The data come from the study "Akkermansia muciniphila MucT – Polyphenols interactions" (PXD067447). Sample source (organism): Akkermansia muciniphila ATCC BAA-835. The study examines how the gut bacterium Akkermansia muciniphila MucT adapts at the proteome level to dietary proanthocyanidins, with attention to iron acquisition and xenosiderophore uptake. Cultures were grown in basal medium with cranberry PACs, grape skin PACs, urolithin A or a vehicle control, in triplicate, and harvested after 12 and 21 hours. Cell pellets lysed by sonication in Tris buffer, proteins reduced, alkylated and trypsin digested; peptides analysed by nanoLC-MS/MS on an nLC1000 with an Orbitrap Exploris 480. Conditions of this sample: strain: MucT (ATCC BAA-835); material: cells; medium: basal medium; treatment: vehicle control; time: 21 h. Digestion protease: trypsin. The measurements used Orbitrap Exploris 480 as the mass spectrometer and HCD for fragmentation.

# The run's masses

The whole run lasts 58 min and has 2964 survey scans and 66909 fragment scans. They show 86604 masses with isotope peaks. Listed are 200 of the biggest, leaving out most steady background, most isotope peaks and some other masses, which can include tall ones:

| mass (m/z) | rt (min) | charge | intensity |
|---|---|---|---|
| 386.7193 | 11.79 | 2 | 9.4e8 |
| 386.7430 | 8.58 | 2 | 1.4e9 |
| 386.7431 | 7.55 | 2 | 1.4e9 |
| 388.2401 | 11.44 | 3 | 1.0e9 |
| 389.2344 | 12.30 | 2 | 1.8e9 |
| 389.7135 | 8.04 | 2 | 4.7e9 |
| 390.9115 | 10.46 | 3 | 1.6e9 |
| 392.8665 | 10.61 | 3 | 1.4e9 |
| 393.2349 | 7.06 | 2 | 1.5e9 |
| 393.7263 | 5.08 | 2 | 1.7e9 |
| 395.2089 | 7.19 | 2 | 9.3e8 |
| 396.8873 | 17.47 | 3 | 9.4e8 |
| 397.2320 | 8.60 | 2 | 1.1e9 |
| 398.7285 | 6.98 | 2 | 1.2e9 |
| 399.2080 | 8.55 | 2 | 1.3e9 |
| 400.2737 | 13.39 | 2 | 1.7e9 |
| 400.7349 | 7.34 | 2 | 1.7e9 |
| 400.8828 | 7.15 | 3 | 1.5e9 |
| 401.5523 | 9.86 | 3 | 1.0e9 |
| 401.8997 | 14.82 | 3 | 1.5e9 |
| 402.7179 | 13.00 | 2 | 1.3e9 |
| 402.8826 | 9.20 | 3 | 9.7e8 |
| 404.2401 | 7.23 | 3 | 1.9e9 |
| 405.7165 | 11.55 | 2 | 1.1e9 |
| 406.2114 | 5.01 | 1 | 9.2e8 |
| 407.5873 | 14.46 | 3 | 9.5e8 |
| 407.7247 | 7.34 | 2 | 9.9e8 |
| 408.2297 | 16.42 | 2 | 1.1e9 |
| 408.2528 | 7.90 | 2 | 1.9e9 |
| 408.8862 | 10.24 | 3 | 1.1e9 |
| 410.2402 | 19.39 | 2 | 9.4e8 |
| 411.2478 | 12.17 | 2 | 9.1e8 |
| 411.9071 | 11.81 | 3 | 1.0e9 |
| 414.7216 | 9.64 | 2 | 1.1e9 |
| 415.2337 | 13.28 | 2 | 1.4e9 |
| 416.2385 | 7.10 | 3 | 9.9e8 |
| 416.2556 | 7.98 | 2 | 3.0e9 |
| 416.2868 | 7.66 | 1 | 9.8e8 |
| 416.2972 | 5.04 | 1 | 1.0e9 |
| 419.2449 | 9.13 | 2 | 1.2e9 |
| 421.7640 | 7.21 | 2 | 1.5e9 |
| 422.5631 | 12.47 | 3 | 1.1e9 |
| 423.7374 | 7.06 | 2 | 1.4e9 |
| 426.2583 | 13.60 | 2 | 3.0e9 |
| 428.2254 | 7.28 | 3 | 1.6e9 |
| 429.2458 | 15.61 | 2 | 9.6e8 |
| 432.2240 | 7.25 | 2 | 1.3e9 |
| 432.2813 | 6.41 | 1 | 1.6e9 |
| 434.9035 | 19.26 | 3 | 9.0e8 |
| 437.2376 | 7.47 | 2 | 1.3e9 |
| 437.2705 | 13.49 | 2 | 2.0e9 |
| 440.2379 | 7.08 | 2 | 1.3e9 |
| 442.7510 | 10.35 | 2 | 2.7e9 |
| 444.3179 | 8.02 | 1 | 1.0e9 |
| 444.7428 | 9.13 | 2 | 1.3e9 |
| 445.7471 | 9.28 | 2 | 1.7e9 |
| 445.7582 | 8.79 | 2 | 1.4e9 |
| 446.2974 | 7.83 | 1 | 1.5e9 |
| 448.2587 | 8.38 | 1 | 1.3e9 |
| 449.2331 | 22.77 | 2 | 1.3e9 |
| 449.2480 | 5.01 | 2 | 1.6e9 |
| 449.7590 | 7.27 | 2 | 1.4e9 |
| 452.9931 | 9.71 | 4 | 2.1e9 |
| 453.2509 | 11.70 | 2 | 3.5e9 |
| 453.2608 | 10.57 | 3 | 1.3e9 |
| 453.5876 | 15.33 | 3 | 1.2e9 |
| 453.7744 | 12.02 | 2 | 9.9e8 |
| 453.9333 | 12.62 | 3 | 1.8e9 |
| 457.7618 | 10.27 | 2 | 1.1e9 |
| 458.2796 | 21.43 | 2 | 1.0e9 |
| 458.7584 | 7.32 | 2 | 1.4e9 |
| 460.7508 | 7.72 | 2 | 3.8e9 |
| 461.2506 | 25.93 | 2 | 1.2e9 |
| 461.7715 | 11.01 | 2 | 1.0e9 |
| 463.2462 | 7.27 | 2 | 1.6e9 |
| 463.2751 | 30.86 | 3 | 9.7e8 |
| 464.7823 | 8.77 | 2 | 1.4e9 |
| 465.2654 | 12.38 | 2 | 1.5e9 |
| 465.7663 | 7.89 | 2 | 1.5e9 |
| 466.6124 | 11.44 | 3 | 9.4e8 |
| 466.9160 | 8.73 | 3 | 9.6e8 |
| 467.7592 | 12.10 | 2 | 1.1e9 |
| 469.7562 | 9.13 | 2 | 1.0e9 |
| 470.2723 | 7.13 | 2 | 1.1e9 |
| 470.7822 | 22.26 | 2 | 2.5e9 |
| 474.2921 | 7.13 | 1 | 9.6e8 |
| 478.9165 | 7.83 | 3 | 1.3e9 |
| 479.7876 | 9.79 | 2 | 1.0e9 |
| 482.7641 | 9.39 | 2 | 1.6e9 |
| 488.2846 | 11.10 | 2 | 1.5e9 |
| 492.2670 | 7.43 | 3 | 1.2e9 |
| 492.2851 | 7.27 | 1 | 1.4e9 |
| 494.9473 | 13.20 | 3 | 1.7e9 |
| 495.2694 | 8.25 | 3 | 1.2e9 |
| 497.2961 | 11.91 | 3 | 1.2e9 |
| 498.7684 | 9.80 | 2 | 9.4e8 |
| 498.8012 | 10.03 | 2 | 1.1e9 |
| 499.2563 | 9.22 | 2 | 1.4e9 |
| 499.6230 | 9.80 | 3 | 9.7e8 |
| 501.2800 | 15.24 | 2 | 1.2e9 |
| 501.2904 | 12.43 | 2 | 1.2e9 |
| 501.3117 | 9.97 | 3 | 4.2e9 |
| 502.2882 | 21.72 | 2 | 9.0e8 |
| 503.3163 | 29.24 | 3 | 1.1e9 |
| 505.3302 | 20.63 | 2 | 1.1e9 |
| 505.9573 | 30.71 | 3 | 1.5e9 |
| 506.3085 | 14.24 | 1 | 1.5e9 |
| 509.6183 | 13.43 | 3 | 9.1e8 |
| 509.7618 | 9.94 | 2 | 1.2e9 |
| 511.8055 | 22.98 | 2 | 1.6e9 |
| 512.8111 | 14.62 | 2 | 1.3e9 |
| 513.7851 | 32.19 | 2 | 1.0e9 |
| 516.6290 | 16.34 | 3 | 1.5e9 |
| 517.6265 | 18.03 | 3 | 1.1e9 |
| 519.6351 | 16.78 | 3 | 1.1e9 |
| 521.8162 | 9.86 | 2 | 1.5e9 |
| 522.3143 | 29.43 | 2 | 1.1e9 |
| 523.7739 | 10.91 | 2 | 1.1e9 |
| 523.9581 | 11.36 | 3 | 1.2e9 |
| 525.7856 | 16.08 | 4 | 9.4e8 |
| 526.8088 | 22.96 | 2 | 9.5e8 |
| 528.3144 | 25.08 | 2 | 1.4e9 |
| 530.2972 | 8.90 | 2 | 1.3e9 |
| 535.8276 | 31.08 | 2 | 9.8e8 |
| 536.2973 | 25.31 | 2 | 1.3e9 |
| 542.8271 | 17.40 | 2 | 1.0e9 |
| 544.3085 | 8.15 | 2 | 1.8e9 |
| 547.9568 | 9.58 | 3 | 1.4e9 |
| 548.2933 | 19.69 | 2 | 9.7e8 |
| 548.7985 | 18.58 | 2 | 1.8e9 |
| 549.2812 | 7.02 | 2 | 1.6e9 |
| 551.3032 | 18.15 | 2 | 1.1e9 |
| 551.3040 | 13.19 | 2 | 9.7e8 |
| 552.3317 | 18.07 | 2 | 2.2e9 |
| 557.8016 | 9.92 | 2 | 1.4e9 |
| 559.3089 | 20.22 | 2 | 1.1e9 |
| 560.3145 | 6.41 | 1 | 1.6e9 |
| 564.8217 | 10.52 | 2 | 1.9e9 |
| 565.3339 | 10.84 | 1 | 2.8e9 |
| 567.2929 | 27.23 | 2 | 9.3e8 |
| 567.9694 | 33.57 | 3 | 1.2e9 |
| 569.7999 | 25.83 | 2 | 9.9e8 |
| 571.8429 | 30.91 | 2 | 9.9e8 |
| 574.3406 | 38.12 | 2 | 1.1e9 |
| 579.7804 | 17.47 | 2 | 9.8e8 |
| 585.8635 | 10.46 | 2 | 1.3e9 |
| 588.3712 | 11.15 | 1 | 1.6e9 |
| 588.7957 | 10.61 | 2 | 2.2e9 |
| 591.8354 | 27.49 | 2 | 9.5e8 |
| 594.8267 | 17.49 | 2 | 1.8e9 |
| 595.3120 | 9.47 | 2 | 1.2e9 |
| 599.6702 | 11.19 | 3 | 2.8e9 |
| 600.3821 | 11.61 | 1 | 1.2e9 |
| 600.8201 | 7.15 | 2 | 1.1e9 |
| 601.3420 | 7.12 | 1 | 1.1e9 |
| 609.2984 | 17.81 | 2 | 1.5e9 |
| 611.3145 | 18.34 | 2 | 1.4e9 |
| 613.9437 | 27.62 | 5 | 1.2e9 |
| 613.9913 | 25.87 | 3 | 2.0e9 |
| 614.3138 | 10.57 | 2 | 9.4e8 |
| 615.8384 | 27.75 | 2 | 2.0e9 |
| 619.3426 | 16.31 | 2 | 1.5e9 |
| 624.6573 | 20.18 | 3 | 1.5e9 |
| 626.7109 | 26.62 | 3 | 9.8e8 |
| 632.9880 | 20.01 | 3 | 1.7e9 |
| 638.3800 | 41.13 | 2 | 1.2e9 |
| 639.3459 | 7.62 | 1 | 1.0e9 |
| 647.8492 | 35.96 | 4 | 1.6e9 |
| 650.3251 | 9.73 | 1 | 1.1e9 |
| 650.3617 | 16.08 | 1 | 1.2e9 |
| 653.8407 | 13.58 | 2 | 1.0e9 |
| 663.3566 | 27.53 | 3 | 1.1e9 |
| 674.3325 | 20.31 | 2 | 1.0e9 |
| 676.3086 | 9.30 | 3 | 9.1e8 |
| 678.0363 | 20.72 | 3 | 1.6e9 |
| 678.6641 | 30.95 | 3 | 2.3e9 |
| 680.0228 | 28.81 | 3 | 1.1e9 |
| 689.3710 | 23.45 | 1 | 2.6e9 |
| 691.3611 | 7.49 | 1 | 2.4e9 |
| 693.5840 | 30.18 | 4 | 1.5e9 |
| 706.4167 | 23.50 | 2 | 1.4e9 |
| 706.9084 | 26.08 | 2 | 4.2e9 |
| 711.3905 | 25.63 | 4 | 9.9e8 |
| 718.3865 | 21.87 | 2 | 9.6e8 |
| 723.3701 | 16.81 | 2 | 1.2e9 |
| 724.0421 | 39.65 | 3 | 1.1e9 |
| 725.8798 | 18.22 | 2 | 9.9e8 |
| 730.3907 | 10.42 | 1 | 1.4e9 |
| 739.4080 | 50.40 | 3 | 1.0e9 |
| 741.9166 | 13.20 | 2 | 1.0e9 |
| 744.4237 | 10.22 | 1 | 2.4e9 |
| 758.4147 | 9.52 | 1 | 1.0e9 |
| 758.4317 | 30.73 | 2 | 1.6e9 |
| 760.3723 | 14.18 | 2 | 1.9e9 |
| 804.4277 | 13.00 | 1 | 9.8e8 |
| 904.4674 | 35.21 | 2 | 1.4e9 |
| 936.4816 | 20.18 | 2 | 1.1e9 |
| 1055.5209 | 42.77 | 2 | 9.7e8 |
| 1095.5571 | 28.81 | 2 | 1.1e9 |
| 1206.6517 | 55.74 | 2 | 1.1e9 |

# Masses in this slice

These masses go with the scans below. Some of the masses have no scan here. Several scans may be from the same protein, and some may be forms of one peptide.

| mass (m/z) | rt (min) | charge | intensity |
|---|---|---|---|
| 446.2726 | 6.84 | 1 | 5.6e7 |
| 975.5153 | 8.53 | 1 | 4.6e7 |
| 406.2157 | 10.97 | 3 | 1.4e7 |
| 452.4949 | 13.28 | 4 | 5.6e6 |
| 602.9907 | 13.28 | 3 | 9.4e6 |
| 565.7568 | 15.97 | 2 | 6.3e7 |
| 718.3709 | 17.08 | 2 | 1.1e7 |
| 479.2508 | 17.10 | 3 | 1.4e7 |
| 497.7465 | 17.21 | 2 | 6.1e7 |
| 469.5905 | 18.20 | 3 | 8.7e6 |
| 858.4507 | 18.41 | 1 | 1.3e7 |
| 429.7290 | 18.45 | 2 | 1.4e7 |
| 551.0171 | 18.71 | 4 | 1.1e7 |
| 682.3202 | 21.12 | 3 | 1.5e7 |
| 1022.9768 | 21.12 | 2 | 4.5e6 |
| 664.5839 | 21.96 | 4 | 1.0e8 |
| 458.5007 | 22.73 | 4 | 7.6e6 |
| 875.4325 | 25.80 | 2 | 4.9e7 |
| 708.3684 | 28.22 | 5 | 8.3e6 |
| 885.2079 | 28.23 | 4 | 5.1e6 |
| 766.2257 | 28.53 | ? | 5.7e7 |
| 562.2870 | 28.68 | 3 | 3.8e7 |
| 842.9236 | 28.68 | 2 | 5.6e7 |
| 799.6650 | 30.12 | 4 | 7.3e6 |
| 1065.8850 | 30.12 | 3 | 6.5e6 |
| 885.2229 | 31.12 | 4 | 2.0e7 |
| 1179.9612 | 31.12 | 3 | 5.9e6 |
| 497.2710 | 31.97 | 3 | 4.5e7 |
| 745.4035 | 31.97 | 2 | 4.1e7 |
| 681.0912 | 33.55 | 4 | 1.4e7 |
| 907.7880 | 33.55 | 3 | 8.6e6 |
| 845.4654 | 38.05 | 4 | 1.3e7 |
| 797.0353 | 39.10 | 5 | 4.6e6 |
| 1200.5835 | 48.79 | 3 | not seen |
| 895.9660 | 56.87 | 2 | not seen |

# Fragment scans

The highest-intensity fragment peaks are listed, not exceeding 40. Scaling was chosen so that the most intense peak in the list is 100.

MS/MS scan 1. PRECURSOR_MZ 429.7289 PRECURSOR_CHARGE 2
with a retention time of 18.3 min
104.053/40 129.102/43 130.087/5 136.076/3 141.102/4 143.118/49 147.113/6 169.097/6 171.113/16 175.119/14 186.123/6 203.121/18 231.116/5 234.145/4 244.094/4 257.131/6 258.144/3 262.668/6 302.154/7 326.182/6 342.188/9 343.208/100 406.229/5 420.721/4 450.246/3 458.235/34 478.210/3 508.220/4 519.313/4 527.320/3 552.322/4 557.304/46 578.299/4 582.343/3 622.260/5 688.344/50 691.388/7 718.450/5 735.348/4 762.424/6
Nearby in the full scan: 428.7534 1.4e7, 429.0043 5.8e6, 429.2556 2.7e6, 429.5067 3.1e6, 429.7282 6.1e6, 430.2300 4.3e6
Peptide call: GLMVDPAR
Confidence: firm, 99%
Protein: beta-N-acetylhexosaminidase (Amuc_2019, B2UP58)
Fragment annotation: 175.119 -> y1; 343.208 -> y3; 458.235 -> y4; 557.304 -> y5; 688.344 -> y6; 171.113 -> b2; 302.154 -> b3; 326.182 -> y3-NH3; 143.118 -> a2; 420.721 -> precursor-H2O++; 141.102 -> internal PA-CO; 169.097 -> internal PA; 203.121 -> internal MV-CO; 231.116 -> internal MV; 104.053 -> Imm-M
Likely also present: VGKELKDQVAKLTASK (4+), giving 147.113 -> y1; 234.145 -> y2; 406.229 -> y4; 519.313 -> y5; 527.320 -> b5; 718.450 -> y7

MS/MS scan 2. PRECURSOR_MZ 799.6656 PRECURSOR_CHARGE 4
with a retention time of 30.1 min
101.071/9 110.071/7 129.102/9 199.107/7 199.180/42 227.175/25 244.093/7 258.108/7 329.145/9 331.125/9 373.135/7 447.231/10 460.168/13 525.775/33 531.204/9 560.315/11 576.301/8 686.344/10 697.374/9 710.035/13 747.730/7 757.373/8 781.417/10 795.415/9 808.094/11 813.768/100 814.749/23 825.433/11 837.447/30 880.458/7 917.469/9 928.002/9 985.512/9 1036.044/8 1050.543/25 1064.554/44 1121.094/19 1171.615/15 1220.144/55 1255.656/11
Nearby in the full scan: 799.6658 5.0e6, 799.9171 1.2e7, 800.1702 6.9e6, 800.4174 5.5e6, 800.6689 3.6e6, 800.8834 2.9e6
Peptide call: LLSDQEAPTLGTDAYRLTVTPQGAHLASGGR
Confidence: firm, 99%
Protein: beta-N-acetylhexosaminidase (Amuc_2019, B2UP58)
Fragment annotation: 447.231 -> y5; 560.315 -> y6; 697.374 -> y7; 825.433 -> y9; 1050.543 -> y11; 525.775 -> y11++; 576.301 -> y12++; 928.002 -> y18++; 985.512 -> y19++; 1036.044 -> y20++; 1064.554 -> y21++; 710.035 -> y21+++; 1121.094 -> y22++; 747.730 -> y22+++; 1171.615 -> y23++; 781.417 -> y23+++; 1220.144 -> y24++; 813.768 -> y24+++; 1255.656 -> y25++; 837.447 -> y25+++; 880.458 -> y26+++; 227.175 -> b2; 686.344 -> b6; 757.373 -> b7; 199.180 -> a2; 795.415 -> precursor-NH3++++; 199.107 -> internal PT; 244.093 -> internal DQ; 258.108 -> internal QE; 329.145 -> internal QEA; 331.125 -> internal SDQ; 373.135 -> internal DQE; 460.168 -> internal SDQE; 101.071 -> Imm-Q; 110.071 -> Imm-H

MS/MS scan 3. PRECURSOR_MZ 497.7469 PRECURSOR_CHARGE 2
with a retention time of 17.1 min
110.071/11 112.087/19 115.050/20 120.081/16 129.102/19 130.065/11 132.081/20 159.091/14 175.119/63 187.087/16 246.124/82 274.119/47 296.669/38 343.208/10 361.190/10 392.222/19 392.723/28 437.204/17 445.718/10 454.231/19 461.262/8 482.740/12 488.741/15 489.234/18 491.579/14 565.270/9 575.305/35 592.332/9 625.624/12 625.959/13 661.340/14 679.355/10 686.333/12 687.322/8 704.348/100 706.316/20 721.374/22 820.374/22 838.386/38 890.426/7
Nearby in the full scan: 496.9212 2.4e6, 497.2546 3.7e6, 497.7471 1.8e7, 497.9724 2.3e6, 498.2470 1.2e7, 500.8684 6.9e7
Peptide call: SWENFRR
Confidence: firm, 99%
Protein: beta-N-acetylhexosaminidase (Amuc_2019, B2UP58)
Fragment annotation: 175.119 -> y1; 592.332 -> y4; 296.669 -> y4++; 721.374 -> y5; 361.190 -> y5++; 454.231 -> y6++; 274.119 -> b2; 820.374 -> b6; 461.262 -> y3-NH3; 575.305 -> y4-NH3; 704.348 -> y5-NH3; 890.426 -> y6-NH3; 445.718 -> y6-NH3++; 246.124 -> a2; 488.741 -> precursor-H2O++; 489.234 -> precursor-NH3++; 112.087 -> Imm-R-NH3; 120.081 -> Imm-F; 159.091 -> Imm-W

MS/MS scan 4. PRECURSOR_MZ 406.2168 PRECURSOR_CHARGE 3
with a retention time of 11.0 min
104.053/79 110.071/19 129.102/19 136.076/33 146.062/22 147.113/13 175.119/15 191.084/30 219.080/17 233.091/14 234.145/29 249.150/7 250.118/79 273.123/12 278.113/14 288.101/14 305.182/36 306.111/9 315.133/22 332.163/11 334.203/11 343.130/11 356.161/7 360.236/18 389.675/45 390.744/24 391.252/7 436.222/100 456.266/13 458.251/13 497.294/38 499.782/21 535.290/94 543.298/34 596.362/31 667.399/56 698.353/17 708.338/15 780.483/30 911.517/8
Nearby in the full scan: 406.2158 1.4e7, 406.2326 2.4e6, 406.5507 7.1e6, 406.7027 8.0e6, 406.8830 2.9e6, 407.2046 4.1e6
Peptide call: MSSMLAVHGKR
Confidence: firm, 99%
Protein: beta-N-acetylhexosaminidase (Amuc_2019, B2UP58)
Fragment annotation: 175.119 -> y1; 360.236 -> y3; 497.294 -> y4; 249.150 -> y4++; 596.362 -> y5; 667.399 -> y6; 334.203 -> y6++; 780.483 -> y7; 390.744 -> y7++; 911.517 -> y8; 456.266 -> y8++; 499.782 -> y9++; 543.298 -> y10++; 219.080 -> b2; 306.111 -> b3; 288.101 -> b3-H2O; 191.084 -> a2; 278.113 -> a3; 332.163 -> internal SML; 104.053 -> Imm-M; 110.071 -> Imm-H
Likely also present: NYVMASK (2+), giving 147.113 -> y1; 234.145 -> y2; 305.182 -> y3; 436.222 -> y4; 535.290 -> y5; 698.353 -> y6

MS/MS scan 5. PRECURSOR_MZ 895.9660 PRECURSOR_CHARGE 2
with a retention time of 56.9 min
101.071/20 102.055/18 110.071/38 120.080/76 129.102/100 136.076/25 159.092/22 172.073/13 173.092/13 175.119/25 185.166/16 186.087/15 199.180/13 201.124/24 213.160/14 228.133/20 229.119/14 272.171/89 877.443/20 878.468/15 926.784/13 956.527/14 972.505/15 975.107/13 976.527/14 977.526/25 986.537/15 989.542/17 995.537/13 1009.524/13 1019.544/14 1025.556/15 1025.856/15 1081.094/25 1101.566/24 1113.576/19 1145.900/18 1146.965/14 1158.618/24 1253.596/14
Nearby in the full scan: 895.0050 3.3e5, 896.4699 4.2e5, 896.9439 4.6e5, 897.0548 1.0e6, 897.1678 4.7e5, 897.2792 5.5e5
Peptide call: not identified

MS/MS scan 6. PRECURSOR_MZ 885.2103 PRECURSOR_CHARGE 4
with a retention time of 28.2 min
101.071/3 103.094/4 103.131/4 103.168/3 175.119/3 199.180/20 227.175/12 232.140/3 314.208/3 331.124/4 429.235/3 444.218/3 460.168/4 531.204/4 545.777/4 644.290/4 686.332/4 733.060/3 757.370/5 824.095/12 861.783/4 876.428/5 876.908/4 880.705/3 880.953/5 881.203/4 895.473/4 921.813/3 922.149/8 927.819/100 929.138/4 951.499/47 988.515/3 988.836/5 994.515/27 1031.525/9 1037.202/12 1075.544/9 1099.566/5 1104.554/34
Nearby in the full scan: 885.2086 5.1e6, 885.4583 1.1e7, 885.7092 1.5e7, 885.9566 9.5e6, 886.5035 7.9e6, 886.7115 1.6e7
Relative to scan 2, this peptide measures about 342.18 Da heavier. Recurring here: that scan's b2, b6 and b7. Shifted by that mass, divided by the ion's charge: scan 2's y21+++ to 824.095 (y24+++ here), y22+++ to 861.783 (y25+++ here), y23+++ to 895.473 (y26+++ here), y24+++ to 927.819 (y27+++ here), y25+++ to 951.499 (y28+++ here).
Peptide call: LLSDQEAPTLGTDAYRLTVTPQGAHLASGGREGR
Confidence: good, 90%
Protein: beta-N-acetylhexosaminidase (Amuc_2019, B2UP58)
Fragment annotation: 175.119 -> y1; 232.140 -> y2; 733.060 -> y21+++; 824.095 -> y24+++; 861.783 -> y25+++; 895.473 -> y26+++; 927.819 -> y27+++; 951.499 -> y28+++; 994.515 -> y29+++; 1037.202 -> y30+++; 1075.544 -> y31+++; 1104.554 -> y32+++; 227.175 -> b2; 314.208 -> b3; 429.235 -> b4; 686.332 -> b6; 757.370 -> b7; 988.836 -> b29+++; 199.180 -> a2; 880.705 -> precursor-H2O++++; 880.953 -> precursor-NH3++++; 331.124 -> internal SDQ; 460.168 -> internal SDQE; 101.071 -> Imm-Q; 881.203 -> precursor-NH3++++ isotope

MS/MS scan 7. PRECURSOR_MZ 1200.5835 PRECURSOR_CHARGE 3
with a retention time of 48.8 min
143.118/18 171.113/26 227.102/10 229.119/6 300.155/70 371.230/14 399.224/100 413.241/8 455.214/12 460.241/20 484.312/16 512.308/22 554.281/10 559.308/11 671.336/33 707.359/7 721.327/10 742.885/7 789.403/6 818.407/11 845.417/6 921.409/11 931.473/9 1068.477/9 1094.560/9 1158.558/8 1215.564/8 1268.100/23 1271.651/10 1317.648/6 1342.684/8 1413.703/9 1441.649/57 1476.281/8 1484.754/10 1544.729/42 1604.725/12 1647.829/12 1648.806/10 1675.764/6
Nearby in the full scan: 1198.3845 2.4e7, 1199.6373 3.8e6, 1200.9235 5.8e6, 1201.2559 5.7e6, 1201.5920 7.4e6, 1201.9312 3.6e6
Peptide call: GIEVIPEIDVPGHNQALAAAYPEFFCFPNPDTK
Confidence: good, 90%
Protein: beta-N-acetylhexosaminidase (Amuc_2019, B2UP58)
Fragment annotation: 460.241 -> y4; 671.336 -> y6; 818.407 -> y7; 921.409 -> y8; 1068.477 -> y9; 1215.564 -> y10; 1441.649 -> y12; 721.327 -> y12++; 1604.725 -> y13; 1675.764 -> y14; 1268.100 -> y23++; 1544.729 -> y28++; 171.113 -> b2; 300.155 -> b3; 399.224 -> b4; 512.308 -> b5; 143.118 -> a2; 371.230 -> a4; 484.312 -> a5; 227.102 -> internal PE; 229.119 -> internal EV; 455.214 -> internal PEID; 554.281 -> internal PEIDV

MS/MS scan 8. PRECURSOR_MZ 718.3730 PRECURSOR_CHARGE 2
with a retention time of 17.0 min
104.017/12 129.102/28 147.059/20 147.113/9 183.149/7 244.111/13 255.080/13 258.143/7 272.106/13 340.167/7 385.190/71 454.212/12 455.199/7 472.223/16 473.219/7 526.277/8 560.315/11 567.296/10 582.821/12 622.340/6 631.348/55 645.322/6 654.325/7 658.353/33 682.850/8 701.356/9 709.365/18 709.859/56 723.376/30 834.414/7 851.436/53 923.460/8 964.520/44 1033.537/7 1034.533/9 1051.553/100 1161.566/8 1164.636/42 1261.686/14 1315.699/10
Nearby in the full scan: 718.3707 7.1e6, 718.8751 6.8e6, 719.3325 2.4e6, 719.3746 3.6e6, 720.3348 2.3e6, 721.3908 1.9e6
Peptide call: C[Propionamide]PLSIQYREQK
Confidence: good, 90%
Protein: beta-N-acetylhexosaminidase (Amuc_2019, B2UP58)
Fragment annotation: 147.113 -> y1; 560.315 -> y4; 723.376 -> y5; 851.436 -> y6; 964.520 -> y7; 1051.553 -> y8; 526.277 -> y8++; 1164.636 -> y9; 582.821 -> y9++; 1261.686 -> y10; 631.348 -> y10++; 272.106 -> b2; 385.190 -> b3; 472.223 -> b4; 1161.566 -> b9; 645.322 -> b10++; 129.102 -> y1-H2O; 258.143 -> y2-NH3; 834.414 -> y6-NH3; 1033.537 -> y8-H2O; 1034.533 -> y8-NH3; 622.340 -> y10-H2O++; 454.212 -> b4-H2O; 567.296 -> b5-H2O; 147.059 -> a1; 244.111 -> a2; 709.365 -> precursor-H2O++; 709.859 -> precursor-NH3++

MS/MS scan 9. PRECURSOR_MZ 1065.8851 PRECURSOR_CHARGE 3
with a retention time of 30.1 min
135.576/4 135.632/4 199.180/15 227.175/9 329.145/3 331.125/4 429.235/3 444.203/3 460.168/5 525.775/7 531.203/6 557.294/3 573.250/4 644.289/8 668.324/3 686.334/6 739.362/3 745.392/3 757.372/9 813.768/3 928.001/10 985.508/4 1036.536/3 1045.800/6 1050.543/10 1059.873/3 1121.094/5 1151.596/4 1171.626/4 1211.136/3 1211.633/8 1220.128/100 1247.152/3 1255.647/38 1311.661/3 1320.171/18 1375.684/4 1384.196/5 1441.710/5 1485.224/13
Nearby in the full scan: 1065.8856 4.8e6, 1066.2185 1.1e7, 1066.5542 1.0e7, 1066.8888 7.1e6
The same neutral mass as scan 2, at another charge and at about the same time. Recurring here: scan 2's y11, y11++, y18++, y19++, y22++, y23++, y24++ and y25++.
Peptide call: LLSDQEAPTLGTDAYRLTVTPQGAHLASGGR
Confidence: good, 90%
Protein: beta-N-acetylhexosaminidase (Amuc_2019, B2UP58)
Fragment annotation: 1050.543 -> y11; 525.775 -> y11++; 1151.596 -> y12; 928.001 -> y18++; 985.508 -> y19++; 1121.094 -> y22++; 1171.626 -> y23++; 1220.128 -> y24++; 1255.647 -> y25++; 1320.171 -> y26++; 1384.196 -> y27++; 1441.710 -> y28++; 1485.224 -> y29++; 227.175 -> b2; 429.235 -> b4; 557.294 -> b5; 686.334 -> b6; 757.372 -> b7; 1211.136 -> y24-H2O++; 1211.633 -> y24-NH3++; 1247.152 -> y25-NH3++; 1311.661 -> y26-NH3++; 1375.684 -> y27-NH3++; 668.324 -> b6-H2O; 739.362 -> b7-H2O; 199.180 -> a2; 1059.873 -> precursor-H2O+++; 329.145 -> internal QEA; 331.125 -> internal SDQ; 460.168 -> internal SDQE

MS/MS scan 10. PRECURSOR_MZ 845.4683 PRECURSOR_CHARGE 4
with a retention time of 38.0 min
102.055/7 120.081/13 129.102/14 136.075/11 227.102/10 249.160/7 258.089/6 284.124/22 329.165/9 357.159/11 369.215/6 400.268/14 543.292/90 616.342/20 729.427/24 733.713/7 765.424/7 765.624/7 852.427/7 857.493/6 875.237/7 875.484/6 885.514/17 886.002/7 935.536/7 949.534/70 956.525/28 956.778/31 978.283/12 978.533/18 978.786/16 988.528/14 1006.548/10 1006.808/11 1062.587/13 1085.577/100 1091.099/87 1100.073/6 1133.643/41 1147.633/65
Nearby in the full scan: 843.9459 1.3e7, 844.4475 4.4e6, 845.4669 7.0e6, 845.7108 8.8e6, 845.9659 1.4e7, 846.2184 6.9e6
Peptide call: IYGLATLRQLRDQLAGQPEGIPCGVITDKPR
Confidence: good, 90%
Protein: beta-N-acetylhexosaminidase (Amuc_2019, B2UP58)
Fragment annotation: 400.268 -> y3; 616.342 -> y5; 729.427 -> y6; 885.514 -> y8; 988.528 -> y9; 1085.577 -> y10; 543.292 -> y10++; 949.534 -> b17++; 1062.587 -> b19++; 1091.099 -> b20++; 1147.633 -> b21++; 765.424 -> b21+++; 249.160 -> a2; 227.102 -> internal PE; 258.089 -> internal PCG; 284.124 -> internal PEG; 357.159 -> internal PCGV; 102.055 -> Imm-E; 136.075 -> Imm-Y

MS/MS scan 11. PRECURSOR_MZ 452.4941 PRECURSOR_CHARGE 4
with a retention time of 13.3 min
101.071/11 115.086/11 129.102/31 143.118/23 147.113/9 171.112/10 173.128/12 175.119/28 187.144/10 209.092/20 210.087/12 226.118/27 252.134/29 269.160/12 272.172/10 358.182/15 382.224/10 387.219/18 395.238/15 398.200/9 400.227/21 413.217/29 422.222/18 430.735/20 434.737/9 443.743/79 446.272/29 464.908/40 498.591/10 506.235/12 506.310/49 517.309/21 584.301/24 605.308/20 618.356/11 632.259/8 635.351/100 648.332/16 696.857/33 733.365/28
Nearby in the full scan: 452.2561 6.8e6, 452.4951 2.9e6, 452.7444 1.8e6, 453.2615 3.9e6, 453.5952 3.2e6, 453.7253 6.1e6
Peptide call: LTVTPQGAHLASGGREGR
Confidence: good, 90%
Protein: beta-N-acetylhexosaminidase (Amuc_2019, B2UP58)
Fragment annotation: 175.119 -> y1; 584.301 -> y12++; 648.332 -> y13++; 696.857 -> y14++; 464.908 -> y14+++; 498.591 -> y15+++; 187.144 -> a2; 101.071 -> Imm-Q

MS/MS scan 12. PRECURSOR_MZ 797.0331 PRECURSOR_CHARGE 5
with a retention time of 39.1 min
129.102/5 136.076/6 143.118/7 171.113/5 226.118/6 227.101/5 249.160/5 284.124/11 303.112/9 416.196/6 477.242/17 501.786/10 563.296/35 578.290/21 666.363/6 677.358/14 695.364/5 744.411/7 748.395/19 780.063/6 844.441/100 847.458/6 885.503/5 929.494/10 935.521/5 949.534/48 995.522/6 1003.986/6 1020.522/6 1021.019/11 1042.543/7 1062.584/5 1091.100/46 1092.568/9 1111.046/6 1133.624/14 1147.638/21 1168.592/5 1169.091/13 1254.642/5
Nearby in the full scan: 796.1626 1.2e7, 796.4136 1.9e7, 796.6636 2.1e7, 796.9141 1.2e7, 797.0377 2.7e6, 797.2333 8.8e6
Relative to scan 10, the neutral mass is about 602.29 Da heavier. Recurring here: scan 10's b17++, b19++, b20++ and b21++. Shifted by that mass, divided by the ion's charge: scan 10's y10++ to 844.441 (y14++ here).
Peptide call: IYGLATLRQLRDQLAGQPEGIPCGVITDKPRYPWR
Confidence: tentative, 60%
Protein: beta-N-acetylhexosaminidase (Amuc_2019, B2UP58), if the peptide is right
Fragment annotation: 501.786 -> y7++; 666.363 -> y10++; 744.411 -> y12++; 844.441 -> y14++; 563.296 -> y14+++; 929.494 -> y16++; 1042.543 -> y18++; 695.364 -> y18+++; 885.503 -> b16++; 949.534 -> b17++; 1062.584 -> b19++; 1091.100 -> b20++; 1147.638 -> b21++; 249.160 -> a2; 143.118 -> internal GL-CO; 171.113 -> internal GL; 226.118 -> internal QP; 227.101 -> internal PE; 284.124 -> internal PEG; 136.076 -> Imm-Y
Likely also present: NGMLVAQDFFRKNGLEFAPQAVAVTGTGSR (4+), giving 303.112 -> b3; 416.196 -> b4; 477.242 -> y5; 578.290 -> y6; 677.358 -> y7; 748.395 -> y8

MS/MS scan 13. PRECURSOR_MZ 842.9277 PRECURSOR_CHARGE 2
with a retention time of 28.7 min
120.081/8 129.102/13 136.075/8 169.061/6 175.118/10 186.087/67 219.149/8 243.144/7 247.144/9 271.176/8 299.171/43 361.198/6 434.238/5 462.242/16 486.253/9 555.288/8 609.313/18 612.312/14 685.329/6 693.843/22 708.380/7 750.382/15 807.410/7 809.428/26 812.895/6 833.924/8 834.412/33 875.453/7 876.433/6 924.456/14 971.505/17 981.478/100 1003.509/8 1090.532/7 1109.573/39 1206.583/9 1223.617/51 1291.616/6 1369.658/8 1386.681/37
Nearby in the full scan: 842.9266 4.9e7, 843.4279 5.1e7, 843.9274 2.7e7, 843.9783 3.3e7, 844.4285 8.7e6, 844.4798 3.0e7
Peptide call: ANIYNKGDTVFTWR
Confidence: firm, 99%
Protein: beta-N-acetylhexosaminidase (Amuc_2019, B2UP58)
Fragment annotation: 175.118 -> y1; 361.198 -> y2; 609.313 -> y4; 708.380 -> y5; 809.428 -> y6; 924.456 -> y7; 981.478 -> y8; 1109.573 -> y9; 555.288 -> y9++; 1386.681 -> y11; 693.843 -> y11++; 750.382 -> y12++; 807.410 -> y13++; 186.087 -> b2; 299.171 -> b3; 1223.617 -> b11; 612.312 -> b11++; 1369.658 -> y11-NH3; 685.329 -> y11-NH3++; 169.061 -> b2-NH3; 1206.583 -> b11-NH3; 271.176 -> a3; 833.924 -> precursor-H2O++; 834.412 -> precursor-NH3++; 219.149 -> internal VF-CO; 243.144 -> internal NK; 247.144 -> internal VF; 120.081 -> Imm-F; 136.075 -> Imm-Y

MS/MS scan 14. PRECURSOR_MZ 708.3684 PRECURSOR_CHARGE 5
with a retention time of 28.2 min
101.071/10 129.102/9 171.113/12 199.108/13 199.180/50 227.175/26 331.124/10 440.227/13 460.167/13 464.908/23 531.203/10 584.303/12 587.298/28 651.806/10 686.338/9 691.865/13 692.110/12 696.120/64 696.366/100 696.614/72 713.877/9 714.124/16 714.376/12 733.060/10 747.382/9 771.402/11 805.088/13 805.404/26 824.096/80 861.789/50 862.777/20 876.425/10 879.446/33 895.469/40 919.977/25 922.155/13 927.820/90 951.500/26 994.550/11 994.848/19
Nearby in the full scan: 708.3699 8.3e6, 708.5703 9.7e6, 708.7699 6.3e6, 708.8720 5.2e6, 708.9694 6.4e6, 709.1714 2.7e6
Same neutral mass as scan 6, at another charge and at about the same time. Shared peaks include that scan's b2, b6, y21+++, y24+++, y25+++, y26+++, y27+++ and y28+++.
Peptide call: LLSDQEAPTLGTDAYRLTVTPQGAHLASGGREGR
Confidence: good, 90%
Protein: beta-N-acetylhexosaminidase (Amuc_2019, B2UP58)
Fragment annotation: 584.303 -> y12++; 464.908 -> y14+++; 747.382 -> y15++; 733.060 -> y21+++; 771.402 -> y22+++; 805.088 -> y23+++; 824.096 -> y24+++; 861.789 -> y25+++; 895.469 -> y26+++; 927.820 -> y27+++; 951.500 -> y28+++; 227.175 -> b2; 686.338 -> b6; 879.446 -> b25+++; 199.180 -> a2; 171.113 -> internal LG; 199.108 -> internal PT; 331.124 -> internal SDQ; 460.167 -> internal SDQE; 101.071 -> Imm-Q

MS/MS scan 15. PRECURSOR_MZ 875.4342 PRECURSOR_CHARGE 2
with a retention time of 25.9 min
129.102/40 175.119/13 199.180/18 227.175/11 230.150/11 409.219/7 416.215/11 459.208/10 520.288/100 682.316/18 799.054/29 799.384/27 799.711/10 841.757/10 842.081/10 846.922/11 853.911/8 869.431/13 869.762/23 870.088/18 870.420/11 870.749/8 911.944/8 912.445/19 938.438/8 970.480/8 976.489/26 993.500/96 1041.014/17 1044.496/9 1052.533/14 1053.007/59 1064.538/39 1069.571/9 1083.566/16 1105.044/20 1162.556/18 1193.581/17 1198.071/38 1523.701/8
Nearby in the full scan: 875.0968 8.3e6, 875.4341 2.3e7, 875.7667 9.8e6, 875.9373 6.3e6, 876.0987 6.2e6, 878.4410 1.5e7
Peptide call: LLSDQEAPTLGTDAYR
Confidence: good, 90%
Protein: beta-N-acetylhexosaminidase (Amuc_2019, B2UP58)
Fragment annotation: 175.119 -> y1; 409.219 -> y3; 682.316 -> y6; 993.500 -> y9; 1064.538 -> y10; 1193.581 -> y11; 1523.701 -> y14; 227.175 -> b2; 199.180 -> a2

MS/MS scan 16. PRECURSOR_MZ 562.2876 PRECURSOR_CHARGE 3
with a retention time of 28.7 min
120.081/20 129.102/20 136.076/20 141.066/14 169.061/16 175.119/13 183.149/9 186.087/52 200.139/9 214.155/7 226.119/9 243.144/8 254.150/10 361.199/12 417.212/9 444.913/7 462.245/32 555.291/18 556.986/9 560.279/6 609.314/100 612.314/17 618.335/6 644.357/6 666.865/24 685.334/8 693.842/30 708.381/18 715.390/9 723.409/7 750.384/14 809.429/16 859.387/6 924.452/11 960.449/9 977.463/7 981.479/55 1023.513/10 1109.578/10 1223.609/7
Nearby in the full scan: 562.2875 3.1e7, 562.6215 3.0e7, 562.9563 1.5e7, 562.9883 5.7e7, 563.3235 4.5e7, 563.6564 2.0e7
The same neutral mass as scan 13, at another charge and at about the same time. The peaks in common include scan 13's y5, y6, y7, y8, y9, y9++, y11++ and y12++.
Peptide call: ANIYNKGDTVFTWR
Confidence: firm, 99%
Protein: beta-N-acetylhexosaminidase (Amuc_2019, B2UP58)
Fragment annotation: 175.119 -> y1; 361.199 -> y2; 462.245 -> y3; 609.314 -> y4; 708.381 -> y5; 809.429 -> y6; 924.452 -> y7; 981.479 -> y8; 1109.578 -> y9; 555.291 -> y9++; 693.842 -> y11++; 750.384 -> y12++; 186.087 -> b2; 977.463 -> b9; 1223.609 -> b11; 685.334 -> y11-NH3++; 169.061 -> b2-NH3; 859.387 -> b8-NH3; 960.449 -> b9-NH3; 243.144 -> internal NK; 120.081 -> Imm-F; 136.076 -> Imm-Y

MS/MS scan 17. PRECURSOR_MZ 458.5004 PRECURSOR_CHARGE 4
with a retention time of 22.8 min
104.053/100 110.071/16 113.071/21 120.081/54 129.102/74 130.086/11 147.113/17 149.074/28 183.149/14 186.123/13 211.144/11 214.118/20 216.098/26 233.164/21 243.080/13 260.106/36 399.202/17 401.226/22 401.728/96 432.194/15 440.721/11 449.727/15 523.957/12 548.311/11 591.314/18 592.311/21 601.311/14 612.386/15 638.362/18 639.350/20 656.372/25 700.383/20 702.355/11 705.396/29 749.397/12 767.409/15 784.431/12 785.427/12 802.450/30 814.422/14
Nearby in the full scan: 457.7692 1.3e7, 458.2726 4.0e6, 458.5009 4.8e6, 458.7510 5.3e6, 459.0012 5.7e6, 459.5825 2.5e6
Peptide call: GMKDVHEELKEFIKK
Confidence: tentative, 60%
Protein: beta-N-acetylhexosaminidase (Amuc_2019, B2UP58), if the peptide is right
Fragment annotation: 147.113 -> y1; 548.311 -> y13+++; 432.194 -> b4; 129.102 -> y1-H2O; 130.086 -> y1-NH3; 749.397 -> y12-NH3++; 104.053 -> Imm-M; 110.071 -> Imm-H; 120.081 -> Imm-F

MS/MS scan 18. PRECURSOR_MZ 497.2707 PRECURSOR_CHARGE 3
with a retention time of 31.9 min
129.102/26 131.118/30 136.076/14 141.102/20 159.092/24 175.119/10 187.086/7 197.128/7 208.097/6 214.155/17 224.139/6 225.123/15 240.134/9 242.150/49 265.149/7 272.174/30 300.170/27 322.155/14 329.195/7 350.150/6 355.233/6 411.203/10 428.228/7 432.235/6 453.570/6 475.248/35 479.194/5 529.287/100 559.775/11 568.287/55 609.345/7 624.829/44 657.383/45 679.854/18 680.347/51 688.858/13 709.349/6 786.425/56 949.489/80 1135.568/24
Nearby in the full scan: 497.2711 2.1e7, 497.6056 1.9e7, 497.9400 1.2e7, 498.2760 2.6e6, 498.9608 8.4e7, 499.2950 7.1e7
Peptide call: IQLWYEKPWAR
Confidence: firm, 99%
Protein: beta-N-acetylhexosaminidase (Amuc_2019, B2UP58)
Fragment annotation: 175.119 -> y1; 432.235 -> y3; 529.287 -> y4; 265.149 -> y4++; 657.383 -> y5; 329.195 -> y5++; 786.425 -> y6; 949.489 -> y7; 475.248 -> y7++; 1135.568 -> y8; 568.287 -> y8++; 624.829 -> y9++; 688.858 -> y10++; 242.150 -> b2; 355.233 -> b3; 559.775 -> y8-NH3++; 679.854 -> y10-H2O++; 680.347 -> y10-NH3++; 224.139 -> b2-H2O; 225.123 -> b2-NH3; 214.155 -> a2; 272.174 -> internal LW-CO; 300.170 -> internal LW; 322.155 -> internal WY-CO; 350.150 -> internal WY; 428.228 -> internal QLW; 479.194 -> internal WYE; 136.076 -> Imm-Y; 159.092 -> Imm-W

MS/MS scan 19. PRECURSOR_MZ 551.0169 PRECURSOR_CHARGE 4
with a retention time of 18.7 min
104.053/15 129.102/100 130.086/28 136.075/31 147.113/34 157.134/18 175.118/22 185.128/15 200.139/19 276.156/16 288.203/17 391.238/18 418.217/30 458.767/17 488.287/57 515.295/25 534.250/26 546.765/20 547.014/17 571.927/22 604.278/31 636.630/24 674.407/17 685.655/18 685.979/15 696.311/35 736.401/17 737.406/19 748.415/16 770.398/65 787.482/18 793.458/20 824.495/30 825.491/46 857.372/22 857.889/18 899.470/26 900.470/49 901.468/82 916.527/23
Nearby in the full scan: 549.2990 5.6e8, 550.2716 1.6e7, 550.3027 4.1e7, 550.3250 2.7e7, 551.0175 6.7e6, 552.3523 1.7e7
Peptide call: RFNYDMERTKENEPPFK
Confidence: good, 90%
Protein: beta-N-acetylhexosaminidase (Amuc_2019, B2UP58)
Fragment annotation: 147.113 -> y1; 391.238 -> y3; 488.287 -> y4; 418.217 -> b3; 696.311 -> b5; 571.927 -> b13+++; 604.278 -> b14+++; 636.630 -> b15+++; 685.655 -> b16+++; 129.102 -> y1-H2O; 130.086 -> y1-NH3; 546.765 -> precursor-NH3++++; 515.295 -> internal ERTK; 104.053 -> Imm-M; 136.075 -> Imm-Y; 547.014 -> precursor-NH3++++ isotope

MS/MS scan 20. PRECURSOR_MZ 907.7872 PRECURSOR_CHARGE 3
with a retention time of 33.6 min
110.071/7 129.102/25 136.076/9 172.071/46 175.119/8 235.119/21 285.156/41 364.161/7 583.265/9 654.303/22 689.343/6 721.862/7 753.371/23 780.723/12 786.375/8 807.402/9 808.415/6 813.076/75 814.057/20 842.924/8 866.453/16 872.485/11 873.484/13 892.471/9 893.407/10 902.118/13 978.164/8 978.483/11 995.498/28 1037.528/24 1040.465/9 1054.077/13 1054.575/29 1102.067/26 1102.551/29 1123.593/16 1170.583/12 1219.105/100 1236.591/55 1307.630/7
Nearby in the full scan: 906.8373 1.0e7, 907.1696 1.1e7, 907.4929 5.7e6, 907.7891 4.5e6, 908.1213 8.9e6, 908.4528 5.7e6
Peptide call: NGIPHEGMYTKQELKELVAYCAAR
Confidence: firm, 99%
Protein: beta-N-acetylhexosaminidase (Amuc_2019, B2UP58)
Fragment annotation: 175.119 -> y1; 583.265 -> y5; 654.303 -> y6; 753.371 -> y7; 866.453 -> y8; 995.498 -> y9; 1123.593 -> y10; 1037.528 -> y18++; 1170.583 -> y20++; 1219.105 -> y21++; 813.076 -> y21+++; 172.071 -> b2; 285.156 -> b3; 902.118 -> precursor-NH3+++; 235.119 -> internal PH; 364.161 -> internal PHE; 110.071 -> Imm-H; 136.076 -> Imm-Y

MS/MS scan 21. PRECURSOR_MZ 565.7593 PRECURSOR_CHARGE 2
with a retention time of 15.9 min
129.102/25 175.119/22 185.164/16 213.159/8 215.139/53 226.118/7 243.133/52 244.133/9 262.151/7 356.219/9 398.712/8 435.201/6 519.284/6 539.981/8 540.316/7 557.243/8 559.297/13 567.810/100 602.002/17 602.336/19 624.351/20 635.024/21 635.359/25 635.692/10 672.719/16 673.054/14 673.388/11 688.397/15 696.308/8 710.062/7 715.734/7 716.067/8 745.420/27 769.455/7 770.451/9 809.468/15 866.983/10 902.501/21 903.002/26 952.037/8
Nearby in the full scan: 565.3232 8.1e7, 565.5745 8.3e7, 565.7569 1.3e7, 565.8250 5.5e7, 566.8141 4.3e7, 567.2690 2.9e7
Peptide call: RFNYDMER
Confidence: good, 90%
Protein: beta-N-acetylhexosaminidase (Amuc_2019, B2UP58)
Fragment annotation: 175.119 -> y1; 435.201 -> y3; 696.308 -> b5; 557.243 -> precursor-NH3++

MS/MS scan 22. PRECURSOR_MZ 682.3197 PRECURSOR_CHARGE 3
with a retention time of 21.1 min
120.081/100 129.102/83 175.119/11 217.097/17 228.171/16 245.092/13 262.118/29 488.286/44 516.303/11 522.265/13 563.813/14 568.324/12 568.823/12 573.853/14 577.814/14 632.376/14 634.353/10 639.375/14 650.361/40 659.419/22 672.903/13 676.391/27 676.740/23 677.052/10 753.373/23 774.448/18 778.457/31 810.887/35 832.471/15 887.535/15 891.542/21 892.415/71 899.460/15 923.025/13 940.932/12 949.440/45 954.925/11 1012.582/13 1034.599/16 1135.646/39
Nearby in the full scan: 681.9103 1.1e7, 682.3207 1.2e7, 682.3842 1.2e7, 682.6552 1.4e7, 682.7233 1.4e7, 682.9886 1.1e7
Peptide call: FNYDMERTKENEPPFK
Confidence: good, 90%
Protein: beta-N-acetylhexosaminidase (Amuc_2019, B2UP58)
Fragment annotation: 488.286 -> y4; 753.373 -> y12++; 810.887 -> y13++; 892.415 -> y14++; 949.440 -> y15++; 262.118 -> b2; 129.102 -> y1-H2O; 245.092 -> b2-NH3; 120.081 -> Imm-F
Likely also present: VKTFLDGVTVRK (2+), giving 228.171 -> b2; 659.419 -> y6; 774.448 -> y7; 887.535 -> y8; 1034.599 -> y9; 1135.646 -> y10

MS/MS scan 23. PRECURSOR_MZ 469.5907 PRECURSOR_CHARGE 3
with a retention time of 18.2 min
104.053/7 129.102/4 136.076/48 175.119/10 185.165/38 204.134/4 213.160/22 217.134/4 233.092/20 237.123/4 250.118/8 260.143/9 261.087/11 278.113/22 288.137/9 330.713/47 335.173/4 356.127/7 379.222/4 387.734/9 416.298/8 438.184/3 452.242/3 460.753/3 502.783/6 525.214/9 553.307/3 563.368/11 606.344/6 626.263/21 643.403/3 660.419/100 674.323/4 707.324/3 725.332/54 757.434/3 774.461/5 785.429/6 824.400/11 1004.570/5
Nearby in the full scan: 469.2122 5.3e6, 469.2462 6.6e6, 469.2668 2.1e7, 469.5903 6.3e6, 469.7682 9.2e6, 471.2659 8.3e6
Peptide call: MGLTPSTITETKK
Confidence: good, 90%
Protein: beta-N-acetylhexosaminidase (Amuc_2019, B2UP58)
Fragment annotation: 606.344 -> y5; 1004.570 -> y9; 502.783 -> y9++; 553.307 -> y10++; 129.102 -> y1-H2O; 104.053 -> Imm-M
Likely also present: IVVTSCMGK (2+), giving 204.134 -> y2; 213.160 -> b2; 335.173 -> y3; 438.184 -> y4; 525.214 -> y5; 626.263 -> y6; 725.332 -> y7; 824.400 -> y8

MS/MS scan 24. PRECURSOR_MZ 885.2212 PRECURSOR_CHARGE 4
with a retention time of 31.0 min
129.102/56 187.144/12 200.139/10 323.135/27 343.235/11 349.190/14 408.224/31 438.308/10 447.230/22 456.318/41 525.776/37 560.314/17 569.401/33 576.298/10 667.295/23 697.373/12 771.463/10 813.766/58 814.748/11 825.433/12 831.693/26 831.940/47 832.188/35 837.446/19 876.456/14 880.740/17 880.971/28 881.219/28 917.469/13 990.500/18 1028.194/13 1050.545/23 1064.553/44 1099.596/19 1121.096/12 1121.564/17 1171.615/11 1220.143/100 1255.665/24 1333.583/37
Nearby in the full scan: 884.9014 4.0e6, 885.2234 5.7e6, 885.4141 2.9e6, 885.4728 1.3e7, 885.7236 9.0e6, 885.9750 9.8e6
Against scan 9, this peptide measures about 342.22 Da heavier. The peaks in common include that scan's y11, y11++, y22++, y23++, y24++ and y25++. Shifted by that mass: scan 9's b2 to 569.401 (b5 here), b4 to 771.463 (b7 here), b7 to 1099.596 (b10 here).
Peptide call: TLKLLSDQEAPTLGTDAYRLTVTPQGAHLASGGR
Confidence: good, 90%
Protein: beta-N-acetylhexosaminidase (Amuc_2019, B2UP58)
Fragment annotation: 447.230 -> y5; 560.314 -> y6; 697.373 -> y7; 349.190 -> y7++; 825.433 -> y9; 1050.545 -> y11; 525.776 -> y11++; 576.298 -> y12++; 1064.553 -> y21++; 1121.096 -> y22++; 1171.615 -> y23++; 1220.143 -> y24++; 813.766 -> y24+++; 1255.665 -> y25++; 837.446 -> y25+++; 990.500 -> y29+++; 1028.194 -> y30+++; 831.693 -> y32++++; 343.235 -> b3; 456.318 -> b4; 569.401 -> b5; 771.463 -> b7; 1099.596 -> b10; 438.308 -> b4-H2O; 187.144 -> a2; 880.971 -> precursor-NH3++++; 831.940 -> y32++++ isotope; 832.188 -> y32++++ 2nd isotope; 881.219 -> precursor-NH3++++ isotope

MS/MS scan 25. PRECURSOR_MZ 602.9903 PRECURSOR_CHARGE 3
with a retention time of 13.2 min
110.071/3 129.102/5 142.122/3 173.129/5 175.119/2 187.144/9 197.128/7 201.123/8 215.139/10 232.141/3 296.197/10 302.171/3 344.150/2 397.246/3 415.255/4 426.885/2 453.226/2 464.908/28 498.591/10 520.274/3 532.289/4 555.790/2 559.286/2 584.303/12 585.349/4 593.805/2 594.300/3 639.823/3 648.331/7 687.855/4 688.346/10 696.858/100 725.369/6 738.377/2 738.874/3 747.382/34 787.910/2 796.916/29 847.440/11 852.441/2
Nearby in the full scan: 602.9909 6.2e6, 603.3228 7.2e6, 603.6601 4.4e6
Same neutral mass as scan 11, in a different charge state and at about the same time. Recurring here: scan 11's y1, y12++, y13++, y14++ and y15+++.
Peptide call: LTVTPQGAHLASGGREGR
Confidence: firm, 99%
Protein: beta-N-acetylhexosaminidase (Amuc_2019, B2UP58)
Fragment annotation: 175.119 -> y1; 232.141 -> y2; 520.274 -> y10++; 555.790 -> y11++; 584.303 -> y12++; 648.331 -> y13++; 696.858 -> y14++; 747.382 -> y15++; 498.591 -> y15+++; 796.916 -> y16++; 847.440 -> y17++; 215.139 -> b2; 415.255 -> b4; 639.823 -> y13-NH3++; 687.855 -> y14-H2O++; 688.346 -> y14-NH3++; 738.377 -> y15-H2O++; 738.874 -> y15-NH3++; 787.910 -> y16-H2O++; 197.128 -> b2-H2O; 296.197 -> b3-H2O; 397.246 -> b4-H2O; 187.144 -> a2; 173.129 -> internal TV-CO; 201.123 -> internal TV; 302.171 -> internal TVT; 110.071 -> Imm-H

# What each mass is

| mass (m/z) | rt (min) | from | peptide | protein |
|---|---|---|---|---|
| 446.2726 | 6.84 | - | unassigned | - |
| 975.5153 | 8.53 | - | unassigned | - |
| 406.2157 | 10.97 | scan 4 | MSSMLAVHGKR | beta-N-acetylhexosaminidase (B2UP58) |
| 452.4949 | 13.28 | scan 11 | LTVTPQGAHLASGGREGR | beta-N-acetylhexosaminidase (B2UP58) |
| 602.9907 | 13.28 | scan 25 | LTVTPQGAHLASGGREGR | beta-N-acetylhexosaminidase (B2UP58) |
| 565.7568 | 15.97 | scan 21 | RFNYDMER | beta-N-acetylhexosaminidase (B2UP58) |
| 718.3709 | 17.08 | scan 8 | C[Propionamide]PLSIQYREQK | beta-N-acetylhexosaminidase (B2UP58) |
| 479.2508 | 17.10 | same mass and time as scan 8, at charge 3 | C[Propionamide]PLSIQYREQK | beta-N-acetylhexosaminidase (B2UP58) |
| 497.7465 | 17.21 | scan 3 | SWENFRR | beta-N-acetylhexosaminidase (B2UP58) |
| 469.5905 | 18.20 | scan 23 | MGLTPSTITETKK | beta-N-acetylhexosaminidase (B2UP58) |
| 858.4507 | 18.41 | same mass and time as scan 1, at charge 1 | GLMVDPAR | beta-N-acetylhexosaminidase (B2UP58) |
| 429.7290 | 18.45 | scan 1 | GLMVDPAR | beta-N-acetylhexosaminidase (B2UP58) |
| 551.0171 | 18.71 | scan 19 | RFNYDMERTKENEPPFK | beta-N-acetylhexosaminidase (B2UP58) |
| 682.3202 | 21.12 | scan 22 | FNYDMERTKENEPPFK | beta-N-acetylhexosaminidase (B2UP58) |
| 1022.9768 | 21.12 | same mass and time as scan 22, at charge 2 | FNYDMERTKENEPPFK | beta-N-acetylhexosaminidase (B2UP58) |
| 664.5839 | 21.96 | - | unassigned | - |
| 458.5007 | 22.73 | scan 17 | GMKDVHEELKEFIKK (uncertain) | beta-N-acetylhexosaminidase (B2UP58), if the peptide is right |
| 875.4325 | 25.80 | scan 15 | LLSDQEAPTLGTDAYR | beta-N-acetylhexosaminidase (B2UP58) |
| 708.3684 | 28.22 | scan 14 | LLSDQEAPTLGTDAYRLTVTPQGAHLASGGREGR | beta-N-acetylhexosaminidase (B2UP58) |
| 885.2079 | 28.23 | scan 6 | LLSDQEAPTLGTDAYRLTVTPQGAHLASGGREGR | beta-N-acetylhexosaminidase (B2UP58) |
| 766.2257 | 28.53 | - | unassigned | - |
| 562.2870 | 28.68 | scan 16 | ANIYNKGDTVFTWR | beta-N-acetylhexosaminidase (B2UP58) |
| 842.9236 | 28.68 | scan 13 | ANIYNKGDTVFTWR | beta-N-acetylhexosaminidase (B2UP58) |
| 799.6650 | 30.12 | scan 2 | LLSDQEAPTLGTDAYRLTVTPQGAHLASGGR | beta-N-acetylhexosaminidase (B2UP58) |
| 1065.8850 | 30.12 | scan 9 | LLSDQEAPTLGTDAYRLTVTPQGAHLASGGR | beta-N-acetylhexosaminidase (B2UP58) |
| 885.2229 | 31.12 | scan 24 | TLKLLSDQEAPTLGTDAYRLTVTPQGAHLASGGR | beta-N-acetylhexosaminidase (B2UP58) |
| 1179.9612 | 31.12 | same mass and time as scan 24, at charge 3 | TLKLLSDQEAPTLGTDAYRLTVTPQGAHLASGGR | beta-N-acetylhexosaminidase (B2UP58) |
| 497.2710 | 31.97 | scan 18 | IQLWYEKPWAR | beta-N-acetylhexosaminidase (B2UP58) |
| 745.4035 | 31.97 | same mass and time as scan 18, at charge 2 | IQLWYEKPWAR | beta-N-acetylhexosaminidase (B2UP58) |
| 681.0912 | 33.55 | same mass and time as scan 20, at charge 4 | NGIPHEGMYTKQELKELVAYCAAR | beta-N-acetylhexosaminidase (B2UP58) |
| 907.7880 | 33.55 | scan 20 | NGIPHEGMYTKQELKELVAYCAAR | beta-N-acetylhexosaminidase (B2UP58) |
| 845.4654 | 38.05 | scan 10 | IYGLATLRQLRDQLAGQPEGIPCGVITDKPR | beta-N-acetylhexosaminidase (B2UP58) |
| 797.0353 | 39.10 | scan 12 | IYGLATLRQLRDQLAGQPEGIPCGVITDKPRYPWR (uncertain) | beta-N-acetylhexosaminidase (B2UP58), if the peptide is right |
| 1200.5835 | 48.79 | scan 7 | GIEVIPEIDVPGHNQALAAAYPEFFCFPNPDTK | beta-N-acetylhexosaminidase (B2UP58) |
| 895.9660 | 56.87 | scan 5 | unassigned | - |

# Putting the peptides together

- Scans 1, 2, 3, 4, 6, 7, 8, 9, 10, 11, 13, 14, 15, 16, 18, 19, 20, 21, 22, 23, 24 and 25: 18 peptides of beta-N-acetylhexosaminidase (Amuc_2019, B2UP58). These scans cover residues 55-122, 127-134, 190-246, 301-311, 327-375, 470-476 and 488-504 of its 504 residues. Scans 12 and 17 may belong here too.